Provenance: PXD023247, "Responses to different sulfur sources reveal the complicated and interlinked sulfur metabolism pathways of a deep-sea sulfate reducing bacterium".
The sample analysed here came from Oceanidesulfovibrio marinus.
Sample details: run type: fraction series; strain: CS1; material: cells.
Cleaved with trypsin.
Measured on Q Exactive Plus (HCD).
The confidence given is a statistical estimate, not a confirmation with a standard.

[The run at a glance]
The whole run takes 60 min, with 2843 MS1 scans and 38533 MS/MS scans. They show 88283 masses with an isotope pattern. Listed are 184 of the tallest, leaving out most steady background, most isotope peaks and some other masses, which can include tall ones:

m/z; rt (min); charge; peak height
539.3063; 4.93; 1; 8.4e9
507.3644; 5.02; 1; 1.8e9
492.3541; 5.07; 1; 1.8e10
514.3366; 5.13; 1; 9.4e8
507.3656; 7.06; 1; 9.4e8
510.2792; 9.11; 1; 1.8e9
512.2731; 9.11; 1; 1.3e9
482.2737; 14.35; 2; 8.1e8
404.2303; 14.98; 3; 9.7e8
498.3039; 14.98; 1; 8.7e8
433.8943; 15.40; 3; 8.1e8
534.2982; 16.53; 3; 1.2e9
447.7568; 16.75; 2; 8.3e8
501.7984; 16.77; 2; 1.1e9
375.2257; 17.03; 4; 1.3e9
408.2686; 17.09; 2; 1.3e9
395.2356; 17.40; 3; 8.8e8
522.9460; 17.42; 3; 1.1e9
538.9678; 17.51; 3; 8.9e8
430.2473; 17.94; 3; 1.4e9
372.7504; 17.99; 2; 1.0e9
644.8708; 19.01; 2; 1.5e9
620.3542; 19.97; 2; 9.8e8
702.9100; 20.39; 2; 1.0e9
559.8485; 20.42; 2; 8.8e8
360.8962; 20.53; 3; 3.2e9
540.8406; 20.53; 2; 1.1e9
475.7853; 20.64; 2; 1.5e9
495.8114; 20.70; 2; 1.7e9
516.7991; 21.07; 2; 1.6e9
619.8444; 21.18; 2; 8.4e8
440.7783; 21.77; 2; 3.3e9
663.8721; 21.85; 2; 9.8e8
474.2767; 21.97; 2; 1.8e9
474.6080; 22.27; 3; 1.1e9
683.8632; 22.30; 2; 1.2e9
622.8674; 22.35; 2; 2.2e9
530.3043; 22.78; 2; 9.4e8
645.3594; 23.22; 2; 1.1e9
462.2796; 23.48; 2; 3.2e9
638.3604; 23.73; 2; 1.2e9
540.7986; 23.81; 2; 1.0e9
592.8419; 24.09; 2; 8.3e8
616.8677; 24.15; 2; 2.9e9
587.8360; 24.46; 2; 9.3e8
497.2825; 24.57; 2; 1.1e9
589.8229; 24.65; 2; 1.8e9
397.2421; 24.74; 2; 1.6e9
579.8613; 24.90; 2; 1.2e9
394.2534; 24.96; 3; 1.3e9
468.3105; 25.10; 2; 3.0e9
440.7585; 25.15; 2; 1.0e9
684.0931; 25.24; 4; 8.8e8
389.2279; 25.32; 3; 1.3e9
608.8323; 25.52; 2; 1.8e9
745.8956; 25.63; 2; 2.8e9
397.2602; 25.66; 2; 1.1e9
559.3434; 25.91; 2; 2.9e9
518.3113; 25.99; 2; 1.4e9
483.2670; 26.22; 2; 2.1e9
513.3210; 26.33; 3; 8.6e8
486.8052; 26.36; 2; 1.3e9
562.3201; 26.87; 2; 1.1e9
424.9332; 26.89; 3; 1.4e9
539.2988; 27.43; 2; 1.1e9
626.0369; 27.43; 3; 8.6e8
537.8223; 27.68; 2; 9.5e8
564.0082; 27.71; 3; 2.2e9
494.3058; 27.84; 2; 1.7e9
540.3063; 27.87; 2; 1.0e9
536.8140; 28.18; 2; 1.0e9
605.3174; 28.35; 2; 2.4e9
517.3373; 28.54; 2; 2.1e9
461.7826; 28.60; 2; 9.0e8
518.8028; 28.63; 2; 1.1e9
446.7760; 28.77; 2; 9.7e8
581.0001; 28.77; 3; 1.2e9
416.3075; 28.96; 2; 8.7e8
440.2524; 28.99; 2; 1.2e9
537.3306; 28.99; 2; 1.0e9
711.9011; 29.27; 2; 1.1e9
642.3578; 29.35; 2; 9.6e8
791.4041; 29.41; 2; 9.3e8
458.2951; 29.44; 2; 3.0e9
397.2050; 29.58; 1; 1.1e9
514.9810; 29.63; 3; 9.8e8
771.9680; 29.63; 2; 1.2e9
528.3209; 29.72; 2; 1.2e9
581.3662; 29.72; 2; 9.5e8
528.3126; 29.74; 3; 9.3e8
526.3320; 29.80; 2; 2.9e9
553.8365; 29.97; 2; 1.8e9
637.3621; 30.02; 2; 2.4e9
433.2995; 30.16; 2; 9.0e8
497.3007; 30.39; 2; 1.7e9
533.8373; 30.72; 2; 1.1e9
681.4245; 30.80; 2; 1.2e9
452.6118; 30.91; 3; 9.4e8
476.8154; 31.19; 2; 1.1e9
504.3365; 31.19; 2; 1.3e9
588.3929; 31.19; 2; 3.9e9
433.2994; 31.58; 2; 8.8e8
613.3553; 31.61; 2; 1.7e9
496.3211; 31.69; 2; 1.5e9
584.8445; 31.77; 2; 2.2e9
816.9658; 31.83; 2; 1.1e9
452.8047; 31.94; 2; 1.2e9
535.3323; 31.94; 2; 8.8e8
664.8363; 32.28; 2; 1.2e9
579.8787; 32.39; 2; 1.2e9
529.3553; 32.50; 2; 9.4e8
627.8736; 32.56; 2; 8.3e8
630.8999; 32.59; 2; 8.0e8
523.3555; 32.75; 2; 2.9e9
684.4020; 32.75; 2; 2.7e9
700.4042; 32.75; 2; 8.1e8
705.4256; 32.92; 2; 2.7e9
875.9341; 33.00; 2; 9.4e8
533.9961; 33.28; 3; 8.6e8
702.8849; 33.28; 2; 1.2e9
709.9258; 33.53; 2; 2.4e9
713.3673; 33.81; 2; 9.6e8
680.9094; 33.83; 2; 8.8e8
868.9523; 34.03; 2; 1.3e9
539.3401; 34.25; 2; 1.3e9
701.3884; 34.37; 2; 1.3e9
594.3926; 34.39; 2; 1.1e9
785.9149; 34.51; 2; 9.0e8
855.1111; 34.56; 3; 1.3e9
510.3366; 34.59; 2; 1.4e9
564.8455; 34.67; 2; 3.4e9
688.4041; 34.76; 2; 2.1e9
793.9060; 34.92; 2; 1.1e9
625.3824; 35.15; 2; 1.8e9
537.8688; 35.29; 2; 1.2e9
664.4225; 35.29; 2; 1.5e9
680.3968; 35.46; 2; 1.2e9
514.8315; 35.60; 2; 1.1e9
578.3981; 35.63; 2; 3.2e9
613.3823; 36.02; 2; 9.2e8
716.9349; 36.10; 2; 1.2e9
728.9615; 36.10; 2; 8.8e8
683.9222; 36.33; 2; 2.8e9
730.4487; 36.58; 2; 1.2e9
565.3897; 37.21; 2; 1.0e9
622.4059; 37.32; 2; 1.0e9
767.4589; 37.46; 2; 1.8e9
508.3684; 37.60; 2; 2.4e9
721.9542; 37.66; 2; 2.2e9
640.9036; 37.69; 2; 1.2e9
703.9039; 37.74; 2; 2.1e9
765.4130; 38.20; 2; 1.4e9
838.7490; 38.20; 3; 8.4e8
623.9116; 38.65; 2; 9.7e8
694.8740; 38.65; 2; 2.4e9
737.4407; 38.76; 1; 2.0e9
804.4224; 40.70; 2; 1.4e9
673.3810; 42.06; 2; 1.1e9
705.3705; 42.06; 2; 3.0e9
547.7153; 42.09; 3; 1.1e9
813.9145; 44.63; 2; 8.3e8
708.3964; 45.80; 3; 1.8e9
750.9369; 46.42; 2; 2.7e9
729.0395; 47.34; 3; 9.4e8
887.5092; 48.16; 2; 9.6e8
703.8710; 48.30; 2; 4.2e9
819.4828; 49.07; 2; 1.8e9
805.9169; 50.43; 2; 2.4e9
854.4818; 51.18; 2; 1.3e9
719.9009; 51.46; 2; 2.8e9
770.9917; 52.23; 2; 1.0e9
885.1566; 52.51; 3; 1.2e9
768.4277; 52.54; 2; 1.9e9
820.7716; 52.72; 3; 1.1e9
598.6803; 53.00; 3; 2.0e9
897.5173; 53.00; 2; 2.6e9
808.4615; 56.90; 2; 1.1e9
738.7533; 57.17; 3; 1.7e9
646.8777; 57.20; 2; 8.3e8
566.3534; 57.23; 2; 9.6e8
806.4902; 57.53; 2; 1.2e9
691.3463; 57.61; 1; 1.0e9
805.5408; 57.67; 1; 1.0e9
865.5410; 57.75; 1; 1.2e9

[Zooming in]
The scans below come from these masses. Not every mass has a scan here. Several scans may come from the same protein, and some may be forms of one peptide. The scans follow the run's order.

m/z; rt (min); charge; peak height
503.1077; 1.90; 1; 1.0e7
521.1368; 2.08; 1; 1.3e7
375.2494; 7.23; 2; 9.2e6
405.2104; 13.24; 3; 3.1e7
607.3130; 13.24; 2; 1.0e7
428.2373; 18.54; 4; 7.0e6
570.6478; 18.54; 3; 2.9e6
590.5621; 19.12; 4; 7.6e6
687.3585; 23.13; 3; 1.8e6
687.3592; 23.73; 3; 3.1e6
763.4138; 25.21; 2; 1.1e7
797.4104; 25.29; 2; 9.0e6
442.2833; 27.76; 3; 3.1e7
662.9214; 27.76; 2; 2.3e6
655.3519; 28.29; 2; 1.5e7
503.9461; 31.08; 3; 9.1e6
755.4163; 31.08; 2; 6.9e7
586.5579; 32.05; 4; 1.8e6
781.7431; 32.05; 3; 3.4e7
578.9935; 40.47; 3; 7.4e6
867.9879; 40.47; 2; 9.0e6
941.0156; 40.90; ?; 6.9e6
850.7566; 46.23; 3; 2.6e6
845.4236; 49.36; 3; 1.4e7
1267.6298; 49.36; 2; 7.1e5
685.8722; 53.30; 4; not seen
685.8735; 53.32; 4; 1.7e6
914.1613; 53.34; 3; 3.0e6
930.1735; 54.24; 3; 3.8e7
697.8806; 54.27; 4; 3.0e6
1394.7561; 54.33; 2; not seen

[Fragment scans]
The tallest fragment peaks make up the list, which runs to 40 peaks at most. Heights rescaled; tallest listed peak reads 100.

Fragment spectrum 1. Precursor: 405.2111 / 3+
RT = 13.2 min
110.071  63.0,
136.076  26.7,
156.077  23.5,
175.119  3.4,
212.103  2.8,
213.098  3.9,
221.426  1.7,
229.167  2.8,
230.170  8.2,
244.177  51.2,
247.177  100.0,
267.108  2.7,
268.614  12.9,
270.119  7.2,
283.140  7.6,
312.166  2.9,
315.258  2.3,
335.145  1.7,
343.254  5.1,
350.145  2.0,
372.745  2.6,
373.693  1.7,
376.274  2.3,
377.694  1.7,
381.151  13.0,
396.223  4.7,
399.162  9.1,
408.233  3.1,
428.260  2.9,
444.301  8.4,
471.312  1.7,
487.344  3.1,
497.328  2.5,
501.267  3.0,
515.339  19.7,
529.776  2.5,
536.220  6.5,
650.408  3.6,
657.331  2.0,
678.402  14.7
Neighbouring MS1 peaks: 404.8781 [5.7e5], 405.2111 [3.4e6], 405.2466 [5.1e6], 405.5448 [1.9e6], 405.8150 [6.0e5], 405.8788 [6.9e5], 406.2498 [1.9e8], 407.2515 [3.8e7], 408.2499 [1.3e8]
Annotation:
110.071  H immonium
136.076  Y immonium
156.077  y1
213.098  y2
230.170  cleaved tag
267.108  internal HE
268.614  y5^2
270.119  y3
315.258  a1
343.254  b1
350.145  y6^2
381.151  y4-H2O
399.162  y4
408.233  b5^2
444.301  b2
487.344  a3
497.328  b3-H2O
501.267  b7^2
515.339  b3
529.776  b8^2
536.220  y5
650.408  a4
678.402  b4
Top hit: [TMT6plex]-ITAYHEGGH
Est. probability: 99%
From: ATP-dependent zinc metalloprotease FtsH (ftsH, A0ABX6NET4)

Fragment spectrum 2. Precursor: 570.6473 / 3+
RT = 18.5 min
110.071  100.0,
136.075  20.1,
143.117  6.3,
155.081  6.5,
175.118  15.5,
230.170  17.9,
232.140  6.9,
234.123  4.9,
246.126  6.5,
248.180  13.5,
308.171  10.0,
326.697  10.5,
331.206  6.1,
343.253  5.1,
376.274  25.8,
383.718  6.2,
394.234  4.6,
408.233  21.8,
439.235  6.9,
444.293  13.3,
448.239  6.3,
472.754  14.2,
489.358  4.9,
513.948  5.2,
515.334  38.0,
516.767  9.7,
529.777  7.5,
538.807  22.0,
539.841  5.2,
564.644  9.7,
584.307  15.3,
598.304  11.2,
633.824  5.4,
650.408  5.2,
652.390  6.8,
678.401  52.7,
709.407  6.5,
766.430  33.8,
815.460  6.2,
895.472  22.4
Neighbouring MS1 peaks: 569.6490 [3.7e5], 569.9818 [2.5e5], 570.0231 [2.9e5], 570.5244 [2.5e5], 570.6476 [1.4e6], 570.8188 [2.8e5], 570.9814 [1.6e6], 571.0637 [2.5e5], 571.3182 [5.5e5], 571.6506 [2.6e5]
Against scan 1, this peptide measures about 496.31 Da heavier. The peaks in common include that scan's b1, b3, b4, b5^2 and b8^2. Moved by the same mass, divided by the ion's charge: scan 1's y1 to 652.390 (y6 here), y2 to 709.407 (y7 here), y3 to 766.430 (y8 here), y4 to 895.472 (y9 here), y5^2 to 516.767 (y10^2 here).
Annotation:
110.071  H immonium
136.075  Y immonium
175.118  y1
230.170  cleaved tag
232.140  y2
326.697  y6^2
331.206  y3
343.253  b1
383.718  y8^2
408.233  b5^2
439.235  y9-H2O^2
444.293  y4
448.239  y9^2
472.754  b6^2
515.334  b3
516.767  y10^2
529.777  b8^2
564.644  parent-H2O^3
598.304  b9^2
633.824  b10^2
650.408  a4
652.390  y6
678.401  b4
709.407  y7
766.430  y8
815.460  b5
895.472  y9
Top hit: [TMT6plex]-ITAYHEGGHALVGR
Est. probability: 99%
From: ATP-dependent zinc metalloprotease FtsH (ftsH, A0ABX6NET4)

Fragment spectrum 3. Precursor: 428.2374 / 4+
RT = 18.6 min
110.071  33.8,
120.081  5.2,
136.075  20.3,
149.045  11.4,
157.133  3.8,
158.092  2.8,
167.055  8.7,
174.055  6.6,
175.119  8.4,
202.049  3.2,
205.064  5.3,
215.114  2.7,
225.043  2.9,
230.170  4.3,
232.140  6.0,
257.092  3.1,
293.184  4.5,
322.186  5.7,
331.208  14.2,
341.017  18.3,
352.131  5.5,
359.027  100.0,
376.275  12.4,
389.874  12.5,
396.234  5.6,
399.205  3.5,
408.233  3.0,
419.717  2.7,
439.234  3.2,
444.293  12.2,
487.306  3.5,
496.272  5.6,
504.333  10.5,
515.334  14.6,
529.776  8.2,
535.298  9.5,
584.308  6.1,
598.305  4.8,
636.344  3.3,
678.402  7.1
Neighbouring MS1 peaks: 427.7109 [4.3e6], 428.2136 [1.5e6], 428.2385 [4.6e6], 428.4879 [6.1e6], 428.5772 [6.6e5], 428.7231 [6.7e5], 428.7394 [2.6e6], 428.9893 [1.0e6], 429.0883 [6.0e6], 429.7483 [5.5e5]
Same neutral mass as scan 2, at another charge and at about the same time. The peaks in common include that scan's b3, b4, b5^2, b8^2, b9^2, y1, y2 and y3.
Annotation:
110.071  H immonium
136.075  Y immonium
158.092  y1-NH3
175.119  y1
215.114  y2-NH3
230.170  cleaved tag
232.140  y2
322.186  internal HAL
331.208  y3
399.205  b9^3
408.233  b5^2
439.234  y9-H2O^2
515.334  b3
529.776  b8^2
598.305  b9^2
678.402  b4
Top hit: [TMT6plex]-ITAYHEGGHALVGR
Est. probability: 99%
From: ATP-dependent zinc metalloprotease FtsH (ftsH, A0ABX6NET4)

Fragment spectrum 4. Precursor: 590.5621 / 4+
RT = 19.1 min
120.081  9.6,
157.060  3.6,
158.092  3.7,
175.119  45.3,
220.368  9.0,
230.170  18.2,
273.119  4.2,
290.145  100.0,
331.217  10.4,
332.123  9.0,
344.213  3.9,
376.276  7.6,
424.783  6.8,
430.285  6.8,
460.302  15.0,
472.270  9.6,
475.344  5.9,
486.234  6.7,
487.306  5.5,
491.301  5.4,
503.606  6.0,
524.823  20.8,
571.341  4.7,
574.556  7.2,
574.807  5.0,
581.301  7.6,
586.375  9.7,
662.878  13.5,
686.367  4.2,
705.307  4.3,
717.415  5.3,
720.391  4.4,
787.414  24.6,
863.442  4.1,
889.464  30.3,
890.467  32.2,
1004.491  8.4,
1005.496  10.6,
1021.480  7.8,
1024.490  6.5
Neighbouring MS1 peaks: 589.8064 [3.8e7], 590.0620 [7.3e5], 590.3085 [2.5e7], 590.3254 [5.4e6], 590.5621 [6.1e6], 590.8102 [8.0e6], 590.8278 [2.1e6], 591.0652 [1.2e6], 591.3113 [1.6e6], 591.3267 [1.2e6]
Annotation:
120.081  F immonium
230.170  cleaved tag
344.213  b1
376.276  y1
424.783  y3^2
460.302  y4^2
472.270  b2
491.301  y2
524.823  y5^2
571.341  b3
574.556  parent-CH4SO^4
574.807  parent-CH4SO^4 isotope
662.878  y7^2
686.367  b4
720.391  y8^2
Top hit: [TMT6plex]-NQVDM[Oxidation]SDFEEAK[TMT6plex]DK[TMT6plex]
Est. probability: 90%
From: ATP-dependent zinc metalloprotease FtsH (ftsH, A0ABX6NET4)
Likely interfering peptide: [TMT6plex]-TVGVMGDDR [z=2] - y1 175.119, y2 290.145, b2 430.285, b3 487.306, b4 586.375, b5 717.415, b7 889.464, b8 1004.491

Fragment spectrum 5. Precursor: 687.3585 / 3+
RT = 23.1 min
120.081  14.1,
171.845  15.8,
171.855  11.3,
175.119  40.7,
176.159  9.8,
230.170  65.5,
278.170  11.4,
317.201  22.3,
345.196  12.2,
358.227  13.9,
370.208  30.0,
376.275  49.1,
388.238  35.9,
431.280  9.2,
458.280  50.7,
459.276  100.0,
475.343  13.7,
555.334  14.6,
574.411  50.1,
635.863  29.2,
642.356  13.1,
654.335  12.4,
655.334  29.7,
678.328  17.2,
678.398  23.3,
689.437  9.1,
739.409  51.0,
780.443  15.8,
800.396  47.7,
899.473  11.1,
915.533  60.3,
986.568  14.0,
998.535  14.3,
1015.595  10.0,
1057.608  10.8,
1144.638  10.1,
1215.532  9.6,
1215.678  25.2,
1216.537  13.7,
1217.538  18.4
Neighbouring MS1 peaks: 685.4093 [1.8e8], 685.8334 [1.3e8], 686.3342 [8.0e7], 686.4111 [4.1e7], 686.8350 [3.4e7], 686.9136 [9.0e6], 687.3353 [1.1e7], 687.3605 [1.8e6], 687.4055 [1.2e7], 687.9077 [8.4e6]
Annotation:
175.119  y1
230.170  cleaved tag
317.201  a1
345.196  b1
370.208  y7^2
458.280  b2
555.334  b3
642.356  y6
739.409  y7
780.443  b5
Top hit: [TMT6plex]-DLPPQN[Deamidated]GPNGTPPTTAPR
Est. probability: 45%
Lower-ranked matches: [TMT6plex]-DLPPQNGPN[Deamidated]GTPPTTAPR (confidence 35%)
From: ATP-dependent zinc metalloprotease FtsH (ftsH, A0ABX6NET4), if the peptide is right

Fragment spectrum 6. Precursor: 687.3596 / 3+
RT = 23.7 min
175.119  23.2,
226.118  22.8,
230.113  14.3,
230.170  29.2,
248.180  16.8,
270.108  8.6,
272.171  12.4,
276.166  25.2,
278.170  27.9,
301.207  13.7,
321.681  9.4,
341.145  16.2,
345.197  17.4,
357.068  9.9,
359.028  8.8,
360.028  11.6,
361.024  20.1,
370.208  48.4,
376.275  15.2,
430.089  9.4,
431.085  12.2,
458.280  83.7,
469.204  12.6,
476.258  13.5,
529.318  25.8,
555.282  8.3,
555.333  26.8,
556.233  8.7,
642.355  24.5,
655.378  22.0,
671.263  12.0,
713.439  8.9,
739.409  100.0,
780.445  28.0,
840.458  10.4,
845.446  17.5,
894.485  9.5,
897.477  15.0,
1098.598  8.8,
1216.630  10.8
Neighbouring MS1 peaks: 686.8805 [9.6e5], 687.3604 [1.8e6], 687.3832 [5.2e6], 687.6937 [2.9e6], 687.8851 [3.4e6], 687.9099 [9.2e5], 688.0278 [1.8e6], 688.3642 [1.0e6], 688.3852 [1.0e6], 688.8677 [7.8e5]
Annotation:
175.119  y1
226.118  internal PQ
230.170  cleaved tag
270.108  internal GPN[Deamidated]
272.171  y2
321.681  y6^2
345.197  b1
370.208  y7^2
458.280  b2
555.282  y11^2
555.333  b3
642.355  y6
739.409  y7
780.445  b5
840.458  y8
894.485  b6
897.477  y9
Top hit: [TMT6plex]-DLPPQNGPN[Deamidated]GTPPTTAPR
Est. probability: 98%
From: ATP-dependent zinc metalloprotease FtsH (ftsH, A0ABX6NET4)

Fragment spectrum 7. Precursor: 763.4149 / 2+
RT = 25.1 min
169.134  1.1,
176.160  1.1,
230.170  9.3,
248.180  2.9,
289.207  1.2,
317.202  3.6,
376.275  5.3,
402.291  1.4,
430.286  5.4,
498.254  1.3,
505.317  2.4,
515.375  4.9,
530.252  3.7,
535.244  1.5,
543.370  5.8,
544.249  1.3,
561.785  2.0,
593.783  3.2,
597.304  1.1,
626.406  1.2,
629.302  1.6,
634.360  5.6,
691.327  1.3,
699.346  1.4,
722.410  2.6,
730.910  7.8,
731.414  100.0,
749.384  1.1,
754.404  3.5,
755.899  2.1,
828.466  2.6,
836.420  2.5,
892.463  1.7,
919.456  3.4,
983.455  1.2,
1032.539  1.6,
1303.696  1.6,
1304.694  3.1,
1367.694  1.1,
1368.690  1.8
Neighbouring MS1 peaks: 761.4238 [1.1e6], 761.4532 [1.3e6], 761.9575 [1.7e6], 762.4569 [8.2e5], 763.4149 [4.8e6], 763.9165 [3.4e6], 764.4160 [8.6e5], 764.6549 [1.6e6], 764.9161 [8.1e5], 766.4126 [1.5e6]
Annotation:
230.170  cleaved tag
289.207  a1
317.202  b1
376.275  y1
402.291  a2
430.286  b2
505.317  y2
515.375  a3
543.370  b3
626.406  b4-CH4SO
634.360  y3
731.414  parent-CH4SO^2
749.384  y4
754.404  parent-H2O^2
828.466  b6-CH4SO
836.420  y5
892.463  b6
919.456  y6-CH4SO
983.455  y6
1032.539  y7-CH4SO
Top hit: [TMT6plex]-SLIM[Oxidation]SDEEK[TMT6plex]
Est. probability: 99%
From: ATP-dependent zinc metalloprotease FtsH (ftsH, A0ABX6NET4)

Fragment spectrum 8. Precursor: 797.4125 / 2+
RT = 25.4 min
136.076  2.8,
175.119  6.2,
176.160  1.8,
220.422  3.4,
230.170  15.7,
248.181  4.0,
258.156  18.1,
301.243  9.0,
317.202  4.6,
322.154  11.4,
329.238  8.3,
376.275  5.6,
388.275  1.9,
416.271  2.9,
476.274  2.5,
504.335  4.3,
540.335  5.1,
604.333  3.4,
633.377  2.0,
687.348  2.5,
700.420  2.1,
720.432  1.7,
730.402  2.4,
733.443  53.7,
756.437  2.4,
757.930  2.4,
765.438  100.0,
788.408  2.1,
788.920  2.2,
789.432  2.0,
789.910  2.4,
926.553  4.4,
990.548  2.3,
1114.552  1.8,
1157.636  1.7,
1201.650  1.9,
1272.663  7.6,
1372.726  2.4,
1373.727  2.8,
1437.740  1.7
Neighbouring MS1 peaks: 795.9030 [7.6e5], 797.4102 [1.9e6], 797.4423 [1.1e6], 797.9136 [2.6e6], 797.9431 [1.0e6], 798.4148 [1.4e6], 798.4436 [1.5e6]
Annotation:
175.119  y1
230.170  cleaved tag
258.156  y2-CH4SO
317.202  b1
322.154  y2
388.275  a2
416.271  b2
700.420  b6
788.408  parent-H2O^2
1114.552  y11-CH4SO
1157.636  b10
1272.663  b11
Top hit: [TMT6plex]-SVGGGINTLEDM[Oxidation]R
Est. probability: 75%
From: Imidazole glycerol phosphate synthase subunit HisF (hisF, A0ABX6NIH8), if the peptide is right

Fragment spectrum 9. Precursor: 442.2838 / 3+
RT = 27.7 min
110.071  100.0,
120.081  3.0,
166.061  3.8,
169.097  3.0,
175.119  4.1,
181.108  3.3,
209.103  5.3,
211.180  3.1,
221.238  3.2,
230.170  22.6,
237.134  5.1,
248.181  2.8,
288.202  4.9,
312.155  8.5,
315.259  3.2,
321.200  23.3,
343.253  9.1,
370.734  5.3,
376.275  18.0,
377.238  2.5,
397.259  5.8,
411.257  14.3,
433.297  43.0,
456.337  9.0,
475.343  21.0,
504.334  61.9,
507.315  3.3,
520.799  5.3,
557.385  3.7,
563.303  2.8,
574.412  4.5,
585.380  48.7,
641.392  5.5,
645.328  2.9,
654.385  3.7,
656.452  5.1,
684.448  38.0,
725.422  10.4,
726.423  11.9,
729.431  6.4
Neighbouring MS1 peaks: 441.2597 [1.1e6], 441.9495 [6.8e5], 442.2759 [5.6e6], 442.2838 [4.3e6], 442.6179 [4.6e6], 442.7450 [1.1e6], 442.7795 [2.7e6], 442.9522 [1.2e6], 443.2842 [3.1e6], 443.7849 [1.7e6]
Annotation:
110.071  H immonium
181.108  internal HA-CO
209.103  internal HA
230.170  cleaved tag
237.134  internal VH
315.259  a1
321.200  y4^2
343.253  b1
370.734  y5^2
376.275  y1
411.257  b5^2
433.297  y2
456.337  b2
504.334  y3
557.385  a3
585.380  b3
641.392  y4
656.452  a4
684.448  b4
Top hit: [TMT6plex]-ILEVHAGK[TMT6plex]
Est. probability: 99%
From: ATP-dependent zinc metalloprotease FtsH (ftsH, A0ABX6NET4)

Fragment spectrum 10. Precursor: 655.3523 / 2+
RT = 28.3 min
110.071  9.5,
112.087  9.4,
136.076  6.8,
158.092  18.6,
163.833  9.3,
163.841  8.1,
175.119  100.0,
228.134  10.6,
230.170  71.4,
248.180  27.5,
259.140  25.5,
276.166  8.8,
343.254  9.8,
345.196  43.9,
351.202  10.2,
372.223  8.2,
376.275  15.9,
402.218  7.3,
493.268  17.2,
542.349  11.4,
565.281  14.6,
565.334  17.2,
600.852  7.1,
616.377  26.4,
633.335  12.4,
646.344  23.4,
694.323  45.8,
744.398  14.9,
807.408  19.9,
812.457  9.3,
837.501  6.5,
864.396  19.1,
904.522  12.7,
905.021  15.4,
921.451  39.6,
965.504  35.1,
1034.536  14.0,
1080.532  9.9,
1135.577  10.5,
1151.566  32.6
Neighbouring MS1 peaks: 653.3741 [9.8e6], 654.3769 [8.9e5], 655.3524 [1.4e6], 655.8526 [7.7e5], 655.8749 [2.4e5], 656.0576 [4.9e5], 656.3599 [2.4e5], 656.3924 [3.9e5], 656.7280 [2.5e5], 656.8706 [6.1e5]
Annotation:
112.087  R-NH3 immonium
136.076  Y immonium
158.092  y1-NH3
175.119  y1
228.134  internal LN
230.170  cleaved tag
259.140  y2-NH3
276.166  y2
345.196  b1
372.223  y3-NH3
402.218  b2
565.281  b3
616.377  y5
646.344  parent-H2O^2
694.323  b4
807.408  b5
921.451  b6
965.504  y8
1034.536  b7
1135.577  b8
Top hit: [TMT6plex]-DGYELNLTR
Est. probability: 99%
From: Imidazole glycerol phosphate synthase subunit HisF (hisF, A0ABX6NIH8)

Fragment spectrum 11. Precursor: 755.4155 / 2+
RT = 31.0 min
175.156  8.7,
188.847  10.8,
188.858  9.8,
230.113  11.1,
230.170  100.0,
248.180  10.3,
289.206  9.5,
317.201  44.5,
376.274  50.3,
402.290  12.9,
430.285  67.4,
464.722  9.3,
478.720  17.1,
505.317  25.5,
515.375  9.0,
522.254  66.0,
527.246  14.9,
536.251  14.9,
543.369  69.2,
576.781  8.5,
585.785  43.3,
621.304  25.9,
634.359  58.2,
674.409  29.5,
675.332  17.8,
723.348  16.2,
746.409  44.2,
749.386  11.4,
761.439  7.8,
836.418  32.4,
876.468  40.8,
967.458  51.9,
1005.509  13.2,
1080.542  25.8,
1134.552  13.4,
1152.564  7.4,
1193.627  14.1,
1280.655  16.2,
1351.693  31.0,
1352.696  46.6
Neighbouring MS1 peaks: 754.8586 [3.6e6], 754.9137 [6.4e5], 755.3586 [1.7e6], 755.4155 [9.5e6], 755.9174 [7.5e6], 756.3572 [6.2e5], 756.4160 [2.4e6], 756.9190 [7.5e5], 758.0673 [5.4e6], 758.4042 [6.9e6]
Relative to scan 7, the neutral mass is about 16.00 Da lighter. Shared peaks include that scan's b1, b2, b3, y1, y2, y3, y4 and y5. Moved by the same mass: scan 7's b6 to 876.468, y6 to 967.458.
Annotation:
230.170  cleaved tag
289.206  a1
317.201  b1
376.274  y1
402.290  a2
430.285  b2
505.317  y2
515.375  a3
543.369  b3
634.359  y3
674.409  b4
746.409  parent-H2O^2
749.386  y4
761.439  b5
836.418  y5
876.468  b6
967.458  y6
1005.509  b7
1080.542  y7
1134.552  b8
1193.627  y8
Top hit: [TMT6plex]-SLIMSDEEK[TMT6plex]
Est. probability: 99%
From: ATP-dependent zinc metalloprotease FtsH (ftsH, A0ABX6NET4)

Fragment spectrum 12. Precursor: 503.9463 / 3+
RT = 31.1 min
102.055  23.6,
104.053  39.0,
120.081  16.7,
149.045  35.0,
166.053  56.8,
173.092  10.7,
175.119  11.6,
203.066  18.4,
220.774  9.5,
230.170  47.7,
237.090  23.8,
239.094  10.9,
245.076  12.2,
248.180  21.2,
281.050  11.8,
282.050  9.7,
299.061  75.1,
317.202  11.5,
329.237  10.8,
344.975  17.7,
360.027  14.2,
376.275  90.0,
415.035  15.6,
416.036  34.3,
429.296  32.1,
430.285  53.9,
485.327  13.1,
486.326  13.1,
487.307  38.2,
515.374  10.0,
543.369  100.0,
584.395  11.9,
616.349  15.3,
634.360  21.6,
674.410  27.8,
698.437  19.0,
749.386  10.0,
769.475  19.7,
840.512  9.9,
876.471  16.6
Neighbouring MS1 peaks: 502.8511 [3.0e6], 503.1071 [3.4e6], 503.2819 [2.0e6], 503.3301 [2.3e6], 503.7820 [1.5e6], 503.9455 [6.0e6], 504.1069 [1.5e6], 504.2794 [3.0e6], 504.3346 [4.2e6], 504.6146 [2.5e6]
The same neutral mass as scan 11, in a different charge state and at about the same time. Shared peaks include that scan's b1, b2, b3, b4, b6, y1, y3 and y4.
Annotation:
102.055  E immonium
104.053  M immonium
203.066  internal SD
230.170  cleaved tag
245.076  internal DE
317.202  b1
376.275  y1
430.285  b2
487.307  y2-H2O
515.374  a3
543.369  b3
616.349  y3-H2O
634.360  y3
674.410  b4
749.386  y4
876.471  b6
Top hit: [TMT6plex]-SLIMSDEEK[TMT6plex]
Est. probability: 99%
From: ATP-dependent zinc metalloprotease FtsH (ftsH, A0ABX6NET4)

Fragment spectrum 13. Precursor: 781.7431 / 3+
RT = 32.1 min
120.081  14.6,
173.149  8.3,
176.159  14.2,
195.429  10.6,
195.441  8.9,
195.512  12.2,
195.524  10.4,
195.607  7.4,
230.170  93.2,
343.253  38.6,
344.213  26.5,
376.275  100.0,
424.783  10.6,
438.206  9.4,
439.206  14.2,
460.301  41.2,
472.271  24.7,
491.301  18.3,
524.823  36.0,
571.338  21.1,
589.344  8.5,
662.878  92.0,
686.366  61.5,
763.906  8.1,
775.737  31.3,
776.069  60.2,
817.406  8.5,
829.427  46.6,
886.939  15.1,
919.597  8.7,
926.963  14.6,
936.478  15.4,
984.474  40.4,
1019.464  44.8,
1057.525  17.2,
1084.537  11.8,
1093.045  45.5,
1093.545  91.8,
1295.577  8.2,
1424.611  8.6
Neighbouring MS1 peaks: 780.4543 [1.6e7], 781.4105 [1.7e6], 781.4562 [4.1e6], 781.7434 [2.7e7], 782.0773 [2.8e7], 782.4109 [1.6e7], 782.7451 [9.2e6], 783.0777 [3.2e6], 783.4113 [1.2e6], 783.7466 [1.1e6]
Compared with scan 4, the neutral mass is about 16.01 Da lighter. The peaks in common include that scan's b3, b4, y1, y2, y3^2, y4^2, y5^2 and y7^2.
Annotation:
120.081  F immonium
230.170  cleaved tag
344.213  b1
376.275  y1
424.783  y3^2
460.301  y4^2
472.271  b2
491.301  y2
524.823  y5^2
571.338  b3
589.344  y6^2
662.878  y7^2
686.366  b4
763.906  y9^2
775.737  parent-H2O^3
776.069  parent-NH3^3
817.406  b5
829.427  y10^2
886.939  y11^2
919.597  y4
926.963  b12^2
936.478  y12^2
984.474  b13^2
1019.464  b7
1295.577  b9
1424.611  b10
Top hit: [TMT6plex]-NQVDMSDFEEAK[TMT6plex]DK[TMT6plex]
Est. probability: 99%
From: ATP-dependent zinc metalloprotease FtsH (ftsH, A0ABX6NET4)

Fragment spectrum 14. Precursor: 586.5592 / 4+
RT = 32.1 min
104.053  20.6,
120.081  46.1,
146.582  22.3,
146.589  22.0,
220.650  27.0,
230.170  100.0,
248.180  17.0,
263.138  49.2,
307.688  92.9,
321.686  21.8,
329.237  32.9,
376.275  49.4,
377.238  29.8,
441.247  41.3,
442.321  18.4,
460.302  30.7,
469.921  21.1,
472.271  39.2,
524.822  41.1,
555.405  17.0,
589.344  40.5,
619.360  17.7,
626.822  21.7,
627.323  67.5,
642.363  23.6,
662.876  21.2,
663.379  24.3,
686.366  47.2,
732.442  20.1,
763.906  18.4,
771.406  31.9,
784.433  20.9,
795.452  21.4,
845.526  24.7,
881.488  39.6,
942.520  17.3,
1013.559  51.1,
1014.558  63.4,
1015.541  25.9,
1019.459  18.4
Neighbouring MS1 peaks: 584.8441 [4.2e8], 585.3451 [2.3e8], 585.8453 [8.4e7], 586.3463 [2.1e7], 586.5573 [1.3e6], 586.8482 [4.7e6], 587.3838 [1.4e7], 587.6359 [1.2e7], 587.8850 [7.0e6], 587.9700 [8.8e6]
The same neutral mass as scan 13, at another charge and at about the same time. The peaks in common include that scan's b4, b7, y1, y4^2, y5^2, y6^2, y7^2 and y9^2.
Annotation:
104.053  M immonium
120.081  F immonium
230.170  cleaved tag
376.275  y1
460.302  y4^2
472.271  b2
524.822  y5^2
589.344  y6^2
662.876  y7^2
663.379  y7^2 isotope
686.366  b4
763.906  y9^2
1019.459  b7
Top hit: [TMT6plex]-NQVDMSDFEEAK[TMT6plex]DK[TMT6plex]
Est. probability: 99%
From: ATP-dependent zinc metalloprotease FtsH (ftsH, A0ABX6NET4)
Likely interfering peptide: [TMT6plex]-VILGEGK[TMT6plex] [z=2] - b2 442.321, b3 555.405, y4 619.360, y5 732.442, y6 845.526

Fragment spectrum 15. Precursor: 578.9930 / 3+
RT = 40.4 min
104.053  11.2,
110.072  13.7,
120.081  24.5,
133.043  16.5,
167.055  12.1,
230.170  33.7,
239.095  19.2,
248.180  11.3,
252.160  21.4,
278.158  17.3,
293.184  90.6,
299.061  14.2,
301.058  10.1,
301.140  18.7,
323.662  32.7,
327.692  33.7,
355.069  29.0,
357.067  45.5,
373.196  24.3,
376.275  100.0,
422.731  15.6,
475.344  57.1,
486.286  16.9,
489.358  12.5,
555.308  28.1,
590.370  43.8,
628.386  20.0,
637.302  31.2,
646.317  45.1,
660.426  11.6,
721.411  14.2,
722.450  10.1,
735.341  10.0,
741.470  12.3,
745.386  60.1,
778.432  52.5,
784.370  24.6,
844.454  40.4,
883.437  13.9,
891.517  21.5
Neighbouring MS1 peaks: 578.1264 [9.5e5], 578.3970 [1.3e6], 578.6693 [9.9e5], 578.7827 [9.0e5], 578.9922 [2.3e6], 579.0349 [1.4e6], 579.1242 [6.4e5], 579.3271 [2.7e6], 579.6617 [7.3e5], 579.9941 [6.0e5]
Annotation:
104.053  M immonium
133.043  C(cam) immonium
230.170  cleaved tag
376.275  y1
475.344  y2
486.286  b3
590.370  y3
646.317  b4
721.411  y4
745.386  b5
778.432  y5
844.454  b6
891.517  y6
Top hit: [TMT6plex]-GAQC[Carbamidomethyl]VVLGMDVK[TMT6plex]
Est. probability: 99%
From: Imidazole glycerol phosphate synthase subunit HisF (hisF, A0ABX6NIH8)

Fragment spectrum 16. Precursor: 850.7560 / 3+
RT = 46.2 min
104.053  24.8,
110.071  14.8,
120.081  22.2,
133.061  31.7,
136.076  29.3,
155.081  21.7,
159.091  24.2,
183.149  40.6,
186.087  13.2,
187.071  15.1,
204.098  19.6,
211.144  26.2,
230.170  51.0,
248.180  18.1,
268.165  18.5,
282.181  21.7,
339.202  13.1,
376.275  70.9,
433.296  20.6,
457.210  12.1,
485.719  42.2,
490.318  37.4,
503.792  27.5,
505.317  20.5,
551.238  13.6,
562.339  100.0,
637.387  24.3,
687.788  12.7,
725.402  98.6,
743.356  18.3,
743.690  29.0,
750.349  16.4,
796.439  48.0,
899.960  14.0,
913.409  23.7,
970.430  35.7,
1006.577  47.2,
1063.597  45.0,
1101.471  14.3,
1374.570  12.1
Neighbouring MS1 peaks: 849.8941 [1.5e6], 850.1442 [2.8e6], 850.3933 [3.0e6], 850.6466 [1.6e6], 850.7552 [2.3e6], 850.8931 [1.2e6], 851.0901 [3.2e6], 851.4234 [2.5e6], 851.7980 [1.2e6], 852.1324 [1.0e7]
Annotation:
104.053  M immonium
136.076  Y immonium
155.081  internal GP
183.149  internal PL-CO
187.071  internal DA
211.144  internal PL
230.170  cleaved tag
268.165  internal LGP
282.181  internal PLA
339.202  internal ALGP
376.275  y1
503.792  y7^2
505.317  y2
562.339  y3
725.402  y4
750.349  b4
796.439  y5
913.409  b5
970.430  b6
1006.577  y7
1063.597  y8
1101.471  b7
1374.570  b10
Top hit: [TMT6plex]-M[Oxidation]VC[Carbamidomethyl]NYGMSDALGPLAYGEK[TMT6plex]
Est. probability: 99%
From: ATP-dependent zinc metalloprotease FtsH (ftsH, A0ABX6NET4)

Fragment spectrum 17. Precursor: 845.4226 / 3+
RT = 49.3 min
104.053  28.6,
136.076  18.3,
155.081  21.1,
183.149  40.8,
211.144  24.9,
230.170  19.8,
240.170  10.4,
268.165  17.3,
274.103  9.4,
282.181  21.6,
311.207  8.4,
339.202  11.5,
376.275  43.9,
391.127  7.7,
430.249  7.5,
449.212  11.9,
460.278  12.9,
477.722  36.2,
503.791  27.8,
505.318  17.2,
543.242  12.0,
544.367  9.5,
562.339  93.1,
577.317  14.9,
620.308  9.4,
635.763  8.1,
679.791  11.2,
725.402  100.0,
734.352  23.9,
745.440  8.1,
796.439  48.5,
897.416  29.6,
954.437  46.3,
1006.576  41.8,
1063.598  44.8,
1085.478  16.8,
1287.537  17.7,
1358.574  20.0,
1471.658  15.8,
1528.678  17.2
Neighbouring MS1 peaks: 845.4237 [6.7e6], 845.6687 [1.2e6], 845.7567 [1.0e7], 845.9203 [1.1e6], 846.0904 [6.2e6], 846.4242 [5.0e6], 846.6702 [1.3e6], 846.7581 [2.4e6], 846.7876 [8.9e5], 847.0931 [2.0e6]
Relative to scan 16, this peptide measures about 16.00 Da lighter. The peaks in common include scan 16's y1, y2, y3, y4, y5, y7, y7^2 and y8. Shifted by that mass: scan 16's b4 to 734.352, b5 to 897.416, b6 to 954.437, b7 to 1085.478, b10 to 1358.574.
Annotation:
104.053  M immonium
136.076  Y immonium
155.081  internal GP
183.149  internal PL-CO
211.144  internal PL
230.170  cleaved tag
268.165  internal LGP
274.103  internal SDA
282.181  internal PLA
339.202  internal ALGP
376.275  y1
391.127  internal GMSD
460.278  b2
503.791  y7^2
505.318  y2
562.339  y3
620.308  b3
725.402  y4
734.352  b4
796.439  y5
897.416  b5
954.437  b6
1006.576  y7
1063.598  y8
1085.478  b7
1287.537  b9
1358.574  b10
1471.658  b11
1528.678  b12
Top hit: [TMT6plex]-MVC[Carbamidomethyl]NYGMSDALGPLAYGEK[TMT6plex]
Est. probability: 99%
From: ATP-dependent zinc metalloprotease FtsH (ftsH, A0ABX6NET4)

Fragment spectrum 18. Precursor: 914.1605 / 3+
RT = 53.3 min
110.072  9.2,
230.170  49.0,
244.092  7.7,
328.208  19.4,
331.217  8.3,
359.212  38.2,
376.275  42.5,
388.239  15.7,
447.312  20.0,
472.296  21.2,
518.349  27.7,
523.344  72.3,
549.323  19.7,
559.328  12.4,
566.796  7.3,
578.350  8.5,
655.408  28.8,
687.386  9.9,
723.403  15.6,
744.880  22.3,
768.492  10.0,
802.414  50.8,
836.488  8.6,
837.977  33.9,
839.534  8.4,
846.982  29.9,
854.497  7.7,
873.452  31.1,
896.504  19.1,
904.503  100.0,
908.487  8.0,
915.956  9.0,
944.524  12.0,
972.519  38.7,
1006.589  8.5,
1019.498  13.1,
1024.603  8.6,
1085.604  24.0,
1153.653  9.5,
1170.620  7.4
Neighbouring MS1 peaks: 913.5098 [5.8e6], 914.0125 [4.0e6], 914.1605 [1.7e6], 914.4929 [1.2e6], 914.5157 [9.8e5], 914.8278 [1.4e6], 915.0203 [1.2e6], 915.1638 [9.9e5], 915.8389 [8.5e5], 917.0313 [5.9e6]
Annotation:
110.072  H immonium
230.170  cleaved tag
244.092  internal GAD
328.208  y4^2
376.275  y1
388.239  b2
447.312  y2
518.349  y3
655.408  y4
768.492  y5
839.534  y6
908.487  parent-NH3^3
1019.498  b9
1153.653  y9
Top hit: [TMT6plex]-GTPGFSGADLENLVNEAALHAAK[TMT6plex]
Est. probability: 90%
From: ATP-dependent zinc metalloprotease FtsH (ftsH, A0ABX6NET4)

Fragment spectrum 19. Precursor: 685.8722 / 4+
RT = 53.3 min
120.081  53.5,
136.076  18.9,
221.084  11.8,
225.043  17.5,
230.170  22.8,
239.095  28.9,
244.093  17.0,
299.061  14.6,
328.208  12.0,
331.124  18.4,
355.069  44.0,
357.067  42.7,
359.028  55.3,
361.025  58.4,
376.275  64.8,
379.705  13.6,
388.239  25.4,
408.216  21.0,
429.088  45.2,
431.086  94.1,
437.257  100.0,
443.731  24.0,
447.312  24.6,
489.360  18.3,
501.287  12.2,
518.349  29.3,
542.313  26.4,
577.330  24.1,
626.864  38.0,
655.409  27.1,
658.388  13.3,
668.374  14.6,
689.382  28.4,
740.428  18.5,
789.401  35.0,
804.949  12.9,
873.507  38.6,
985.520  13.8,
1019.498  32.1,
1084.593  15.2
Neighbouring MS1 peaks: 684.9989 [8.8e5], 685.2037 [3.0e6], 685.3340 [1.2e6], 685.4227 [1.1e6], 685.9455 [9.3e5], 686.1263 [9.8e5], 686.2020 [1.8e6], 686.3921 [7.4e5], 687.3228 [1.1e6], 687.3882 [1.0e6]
Same neutral mass as scan 18, at another charge and at about the same time. Recurring here: that scan's b2, b9, y1, y2, y3, y4 and y4^2.
Annotation:
120.081  F immonium
230.170  cleaved tag
244.093  internal GAD
328.208  y4^2
331.124  internal SGAD
376.275  y1
388.239  b2
447.312  y2
518.349  y3
542.313  b4
577.330  y9^2
626.864  y10^2
655.409  y4
689.382  b5
740.428  y12^2
804.949  y13^2
1019.498  b9
Top hit: [TMT6plex]-GTPGFSGADLENLVNEAALHAAK[TMT6plex]
Est. probability: 99%
From: ATP-dependent zinc metalloprotease FtsH (ftsH, A0ABX6NET4)
Likely interfering peptide: [TMT6plex]-AMDELPVVVPPMATK[TMT6plex] [z=3] - b5 789.401, y6 873.507, b7 985.520, b8 1084.593

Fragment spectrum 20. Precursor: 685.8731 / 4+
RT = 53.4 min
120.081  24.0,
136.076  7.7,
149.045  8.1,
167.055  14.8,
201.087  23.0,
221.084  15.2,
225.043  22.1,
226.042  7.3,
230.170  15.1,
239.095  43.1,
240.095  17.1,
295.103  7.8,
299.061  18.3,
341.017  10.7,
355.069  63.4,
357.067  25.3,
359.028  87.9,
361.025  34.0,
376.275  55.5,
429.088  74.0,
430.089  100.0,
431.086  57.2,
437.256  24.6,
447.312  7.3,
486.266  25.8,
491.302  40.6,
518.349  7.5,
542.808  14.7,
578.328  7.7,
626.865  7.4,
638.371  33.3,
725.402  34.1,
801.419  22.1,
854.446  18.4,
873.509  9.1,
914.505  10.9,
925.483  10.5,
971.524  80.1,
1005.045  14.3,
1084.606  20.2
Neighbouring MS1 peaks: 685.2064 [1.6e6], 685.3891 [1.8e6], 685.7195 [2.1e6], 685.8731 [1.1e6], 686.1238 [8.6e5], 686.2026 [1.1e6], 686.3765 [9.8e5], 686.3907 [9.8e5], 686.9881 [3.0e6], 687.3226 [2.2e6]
Same precursor as scan 19 and at about the same time. The peaks in common include scan 19's y1, y2, y3 and y10^2.
Annotation:
120.081  F immonium
230.170  cleaved tag
376.275  y1
447.312  y2
518.349  y3
626.865  y10^2
638.371  y4-NH3
Top hit: [TMT6plex]-GTPGFSGADLENLVNEAALHAAK[TMT6plex]
Est. probability: 60%
From: ATP-dependent zinc metalloprotease FtsH (ftsH, A0ABX6NET4), if the peptide is right

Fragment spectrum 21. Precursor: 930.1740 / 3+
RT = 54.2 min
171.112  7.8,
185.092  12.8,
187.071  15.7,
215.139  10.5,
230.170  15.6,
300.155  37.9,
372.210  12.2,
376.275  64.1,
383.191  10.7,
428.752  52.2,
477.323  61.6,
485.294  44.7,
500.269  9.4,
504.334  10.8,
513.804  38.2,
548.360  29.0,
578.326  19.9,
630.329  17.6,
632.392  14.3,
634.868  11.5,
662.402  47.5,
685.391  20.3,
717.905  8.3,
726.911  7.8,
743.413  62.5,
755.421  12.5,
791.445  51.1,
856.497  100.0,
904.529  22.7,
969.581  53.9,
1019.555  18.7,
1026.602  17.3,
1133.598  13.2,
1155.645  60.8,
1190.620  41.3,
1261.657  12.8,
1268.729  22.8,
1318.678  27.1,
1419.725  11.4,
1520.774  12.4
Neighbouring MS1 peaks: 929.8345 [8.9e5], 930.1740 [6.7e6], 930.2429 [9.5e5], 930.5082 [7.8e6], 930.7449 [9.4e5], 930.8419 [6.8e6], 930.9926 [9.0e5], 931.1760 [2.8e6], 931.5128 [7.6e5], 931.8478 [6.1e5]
Annotation:
171.112  internal LG
187.071  internal GE
215.139  internal IT
230.170  cleaved tag
300.155  internal LGE
376.275  y1
477.323  y2
548.360  y3
630.329  b4
662.402  y4
743.413  b5
791.445  y5
856.497  b6
904.529  y6
969.581  b7
1019.555  y7
1026.602  b8
1133.598  y8
1155.645  b9
1190.620  y9
1261.657  y10
1268.729  b10
1318.678  y11
1419.725  y12
1520.774  y13
Top hit: [TMT6plex]-AAEELILGEITTGAGNDIENATK[TMT6plex]
Est. probability: 99%
From: ATP-dependent zinc metalloprotease FtsH (ftsH, A0ABX6NET4)

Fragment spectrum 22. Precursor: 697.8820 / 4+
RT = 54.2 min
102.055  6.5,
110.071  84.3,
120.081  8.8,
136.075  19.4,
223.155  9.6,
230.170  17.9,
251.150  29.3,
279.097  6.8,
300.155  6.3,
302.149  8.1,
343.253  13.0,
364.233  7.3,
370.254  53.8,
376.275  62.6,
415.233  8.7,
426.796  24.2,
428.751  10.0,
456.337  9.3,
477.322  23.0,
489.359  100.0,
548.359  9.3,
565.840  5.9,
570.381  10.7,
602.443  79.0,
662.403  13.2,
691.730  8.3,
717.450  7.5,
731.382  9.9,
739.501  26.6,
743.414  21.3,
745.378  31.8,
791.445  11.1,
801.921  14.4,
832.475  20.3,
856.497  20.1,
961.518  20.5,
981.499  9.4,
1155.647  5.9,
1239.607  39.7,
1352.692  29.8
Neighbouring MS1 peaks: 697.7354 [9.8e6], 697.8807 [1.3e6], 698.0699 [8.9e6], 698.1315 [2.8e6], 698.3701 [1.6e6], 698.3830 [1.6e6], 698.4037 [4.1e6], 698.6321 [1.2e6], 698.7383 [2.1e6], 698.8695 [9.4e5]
Same neutral mass as scan 21, at another charge and at about the same time. Recurring here: scan 21's b5, b6, b9, y1, y2, y3, y4 and y5.
Annotation:
102.055  E immonium
230.170  cleaved tag
376.275  y1
477.322  y2
548.359  y3
662.403  y4
743.414  b5
791.445  y5
856.497  b6
1155.647  b9
Top hit: [TMT6plex]-AAEELILGEITTGAGNDIENATK[TMT6plex]
Est. probability: 90%
From: ATP-dependent zinc metalloprotease FtsH (ftsH, A0ABX6NET4)

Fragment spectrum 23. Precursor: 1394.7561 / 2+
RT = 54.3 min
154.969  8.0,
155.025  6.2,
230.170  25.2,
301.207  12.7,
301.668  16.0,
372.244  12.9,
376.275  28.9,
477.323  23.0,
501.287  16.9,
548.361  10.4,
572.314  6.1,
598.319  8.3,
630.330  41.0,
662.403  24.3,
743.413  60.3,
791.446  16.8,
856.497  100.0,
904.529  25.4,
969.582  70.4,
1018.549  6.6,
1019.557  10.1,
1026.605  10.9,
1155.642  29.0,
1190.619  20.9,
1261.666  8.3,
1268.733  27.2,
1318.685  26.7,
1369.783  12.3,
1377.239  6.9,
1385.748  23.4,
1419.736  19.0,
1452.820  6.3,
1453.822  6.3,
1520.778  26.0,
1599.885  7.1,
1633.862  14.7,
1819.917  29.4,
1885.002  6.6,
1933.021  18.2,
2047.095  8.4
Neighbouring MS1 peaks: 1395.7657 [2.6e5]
The same neutral mass as scan 22, in a different charge state and at about the same time. The peaks in common include scan 22's b5, b6, b9, y1, y2, y3, y4 and y5.
Annotation:
230.170  cleaved tag
301.207  b1
372.244  b2
376.275  y1
477.323  y2
501.287  b3
548.361  y3
630.330  b4
662.403  y4
743.413  b5
791.446  y5
856.497  b6
904.529  y6
969.582  b7
1019.557  y7
1026.605  b8
1155.642  b9
1190.619  y9
1261.666  y10
1268.733  b10
1318.685  y11
1369.783  b11
1385.748  parent-H2O^2
1419.736  y12
1452.820  b12-H2O
1453.822  b12-H2O isotope
1520.778  y13
1633.862  y14
1819.917  y16
1933.021  y17
Top hit: [TMT6plex]-AAEELILGEITTGAGNDIENATK[TMT6plex]
Est. probability: 99%
From: ATP-dependent zinc metalloprotease FtsH (ftsH, A0ABX6NET4)

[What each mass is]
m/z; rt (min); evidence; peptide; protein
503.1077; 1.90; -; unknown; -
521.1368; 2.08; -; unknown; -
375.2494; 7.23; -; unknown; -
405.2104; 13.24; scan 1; [TMT6plex]-ITAYHEGGH; ftsH
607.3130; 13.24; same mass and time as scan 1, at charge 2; [TMT6plex]-ITAYHEGGH; ftsH
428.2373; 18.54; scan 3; [TMT6plex]-ITAYHEGGHALVGR; ftsH
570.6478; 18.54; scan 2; [TMT6plex]-ITAYHEGGHALVGR; ftsH
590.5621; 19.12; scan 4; [TMT6plex]-NQVDM[Oxidation]SDFEEAK[TMT6plex]DK[TMT6plex]; ftsH
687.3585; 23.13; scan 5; [TMT6plex]-DLPPQN[Deamidated]GPNGTPPTTAPR (only a guess); ftsH, if the peptide is right
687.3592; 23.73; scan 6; [TMT6plex]-DLPPQNGPN[Deamidated]GTPPTTAPR; ftsH
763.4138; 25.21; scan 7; [TMT6plex]-SLIM[Oxidation]SDEEK[TMT6plex]; ftsH
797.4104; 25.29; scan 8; [TMT6plex]-SVGGGINTLEDM[Oxidation]R (uncertain); hisF, if the peptide is right
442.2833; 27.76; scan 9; [TMT6plex]-ILEVHAGK[TMT6plex]; ftsH
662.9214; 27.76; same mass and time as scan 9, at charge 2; [TMT6plex]-ILEVHAGK[TMT6plex]; ftsH
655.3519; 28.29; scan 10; [TMT6plex]-DGYELNLTR; hisF
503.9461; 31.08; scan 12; [TMT6plex]-SLIMSDEEK[TMT6plex]; ftsH
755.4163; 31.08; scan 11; [TMT6plex]-SLIMSDEEK[TMT6plex]; ftsH
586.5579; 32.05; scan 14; [TMT6plex]-NQVDMSDFEEAK[TMT6plex]DK[TMT6plex]; ftsH
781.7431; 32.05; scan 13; [TMT6plex]-NQVDMSDFEEAK[TMT6plex]DK[TMT6plex]; ftsH
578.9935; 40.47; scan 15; [TMT6plex]-GAQC[Carbamidomethyl]VVLGMDVK[TMT6plex]; hisF
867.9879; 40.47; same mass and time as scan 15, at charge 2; [TMT6plex]-GAQC[Carbamidomethyl]VVLGMDVK[TMT6plex]; hisF
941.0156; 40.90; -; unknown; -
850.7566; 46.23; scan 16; [TMT6plex]-M[Oxidation]VC[Carbamidomethyl]NYGMSDALGPLAYGEK[TMT6plex]; ftsH
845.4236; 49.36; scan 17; [TMT6plex]-MVC[Carbamidomethyl]NYGMSDALGPLAYGEK[TMT6plex]; ftsH
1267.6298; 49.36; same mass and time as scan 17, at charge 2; [TMT6plex]-MVC[Carbamidomethyl]NYGMSDALGPLAYGEK[TMT6plex]; ftsH
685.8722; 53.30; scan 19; [TMT6plex]-GTPGFSGADLENLVNEAALHAAK[TMT6plex]; ftsH
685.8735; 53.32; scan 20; [TMT6plex]-GTPGFSGADLENLVNEAALHAAK[TMT6plex] (uncertain); ftsH, if the peptide is right
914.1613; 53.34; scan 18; [TMT6plex]-GTPGFSGADLENLVNEAALHAAK[TMT6plex]; ftsH
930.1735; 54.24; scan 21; [TMT6plex]-AAEELILGEITTGAGNDIENATK[TMT6plex]; ftsH
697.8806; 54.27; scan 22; [TMT6plex]-AAEELILGEITTGAGNDIENATK[TMT6plex]; ftsH
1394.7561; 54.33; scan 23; [TMT6plex]-AAEELILGEITTGAGNDIENATK[TMT6plex]; ftsH

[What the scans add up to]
- Scans 1, 2, 3, 4, 6, 7, 9, 11, 12, 13, 14, 16, 17, 18, 19, 21, 22 and 23: 9 peptides of ATP-dependent zinc metalloprotease FtsH (ftsH, A0ABX6NET4). These scans cover residues 331-338, 353-375, 379-392, 401-409, 411-424, 474-496, 501-519 and 595-612 of its 668 residues. Scans 5 and 20 may belong here too.
- Scans 10 and 15: 2 peptides of Imidazole glycerol phosphate synthase subunit HisF (hisF, A0ABX6NIH8). These scans cover residues 121-132 and 186-194 of its 259 residues. Scan 8 may belong here too.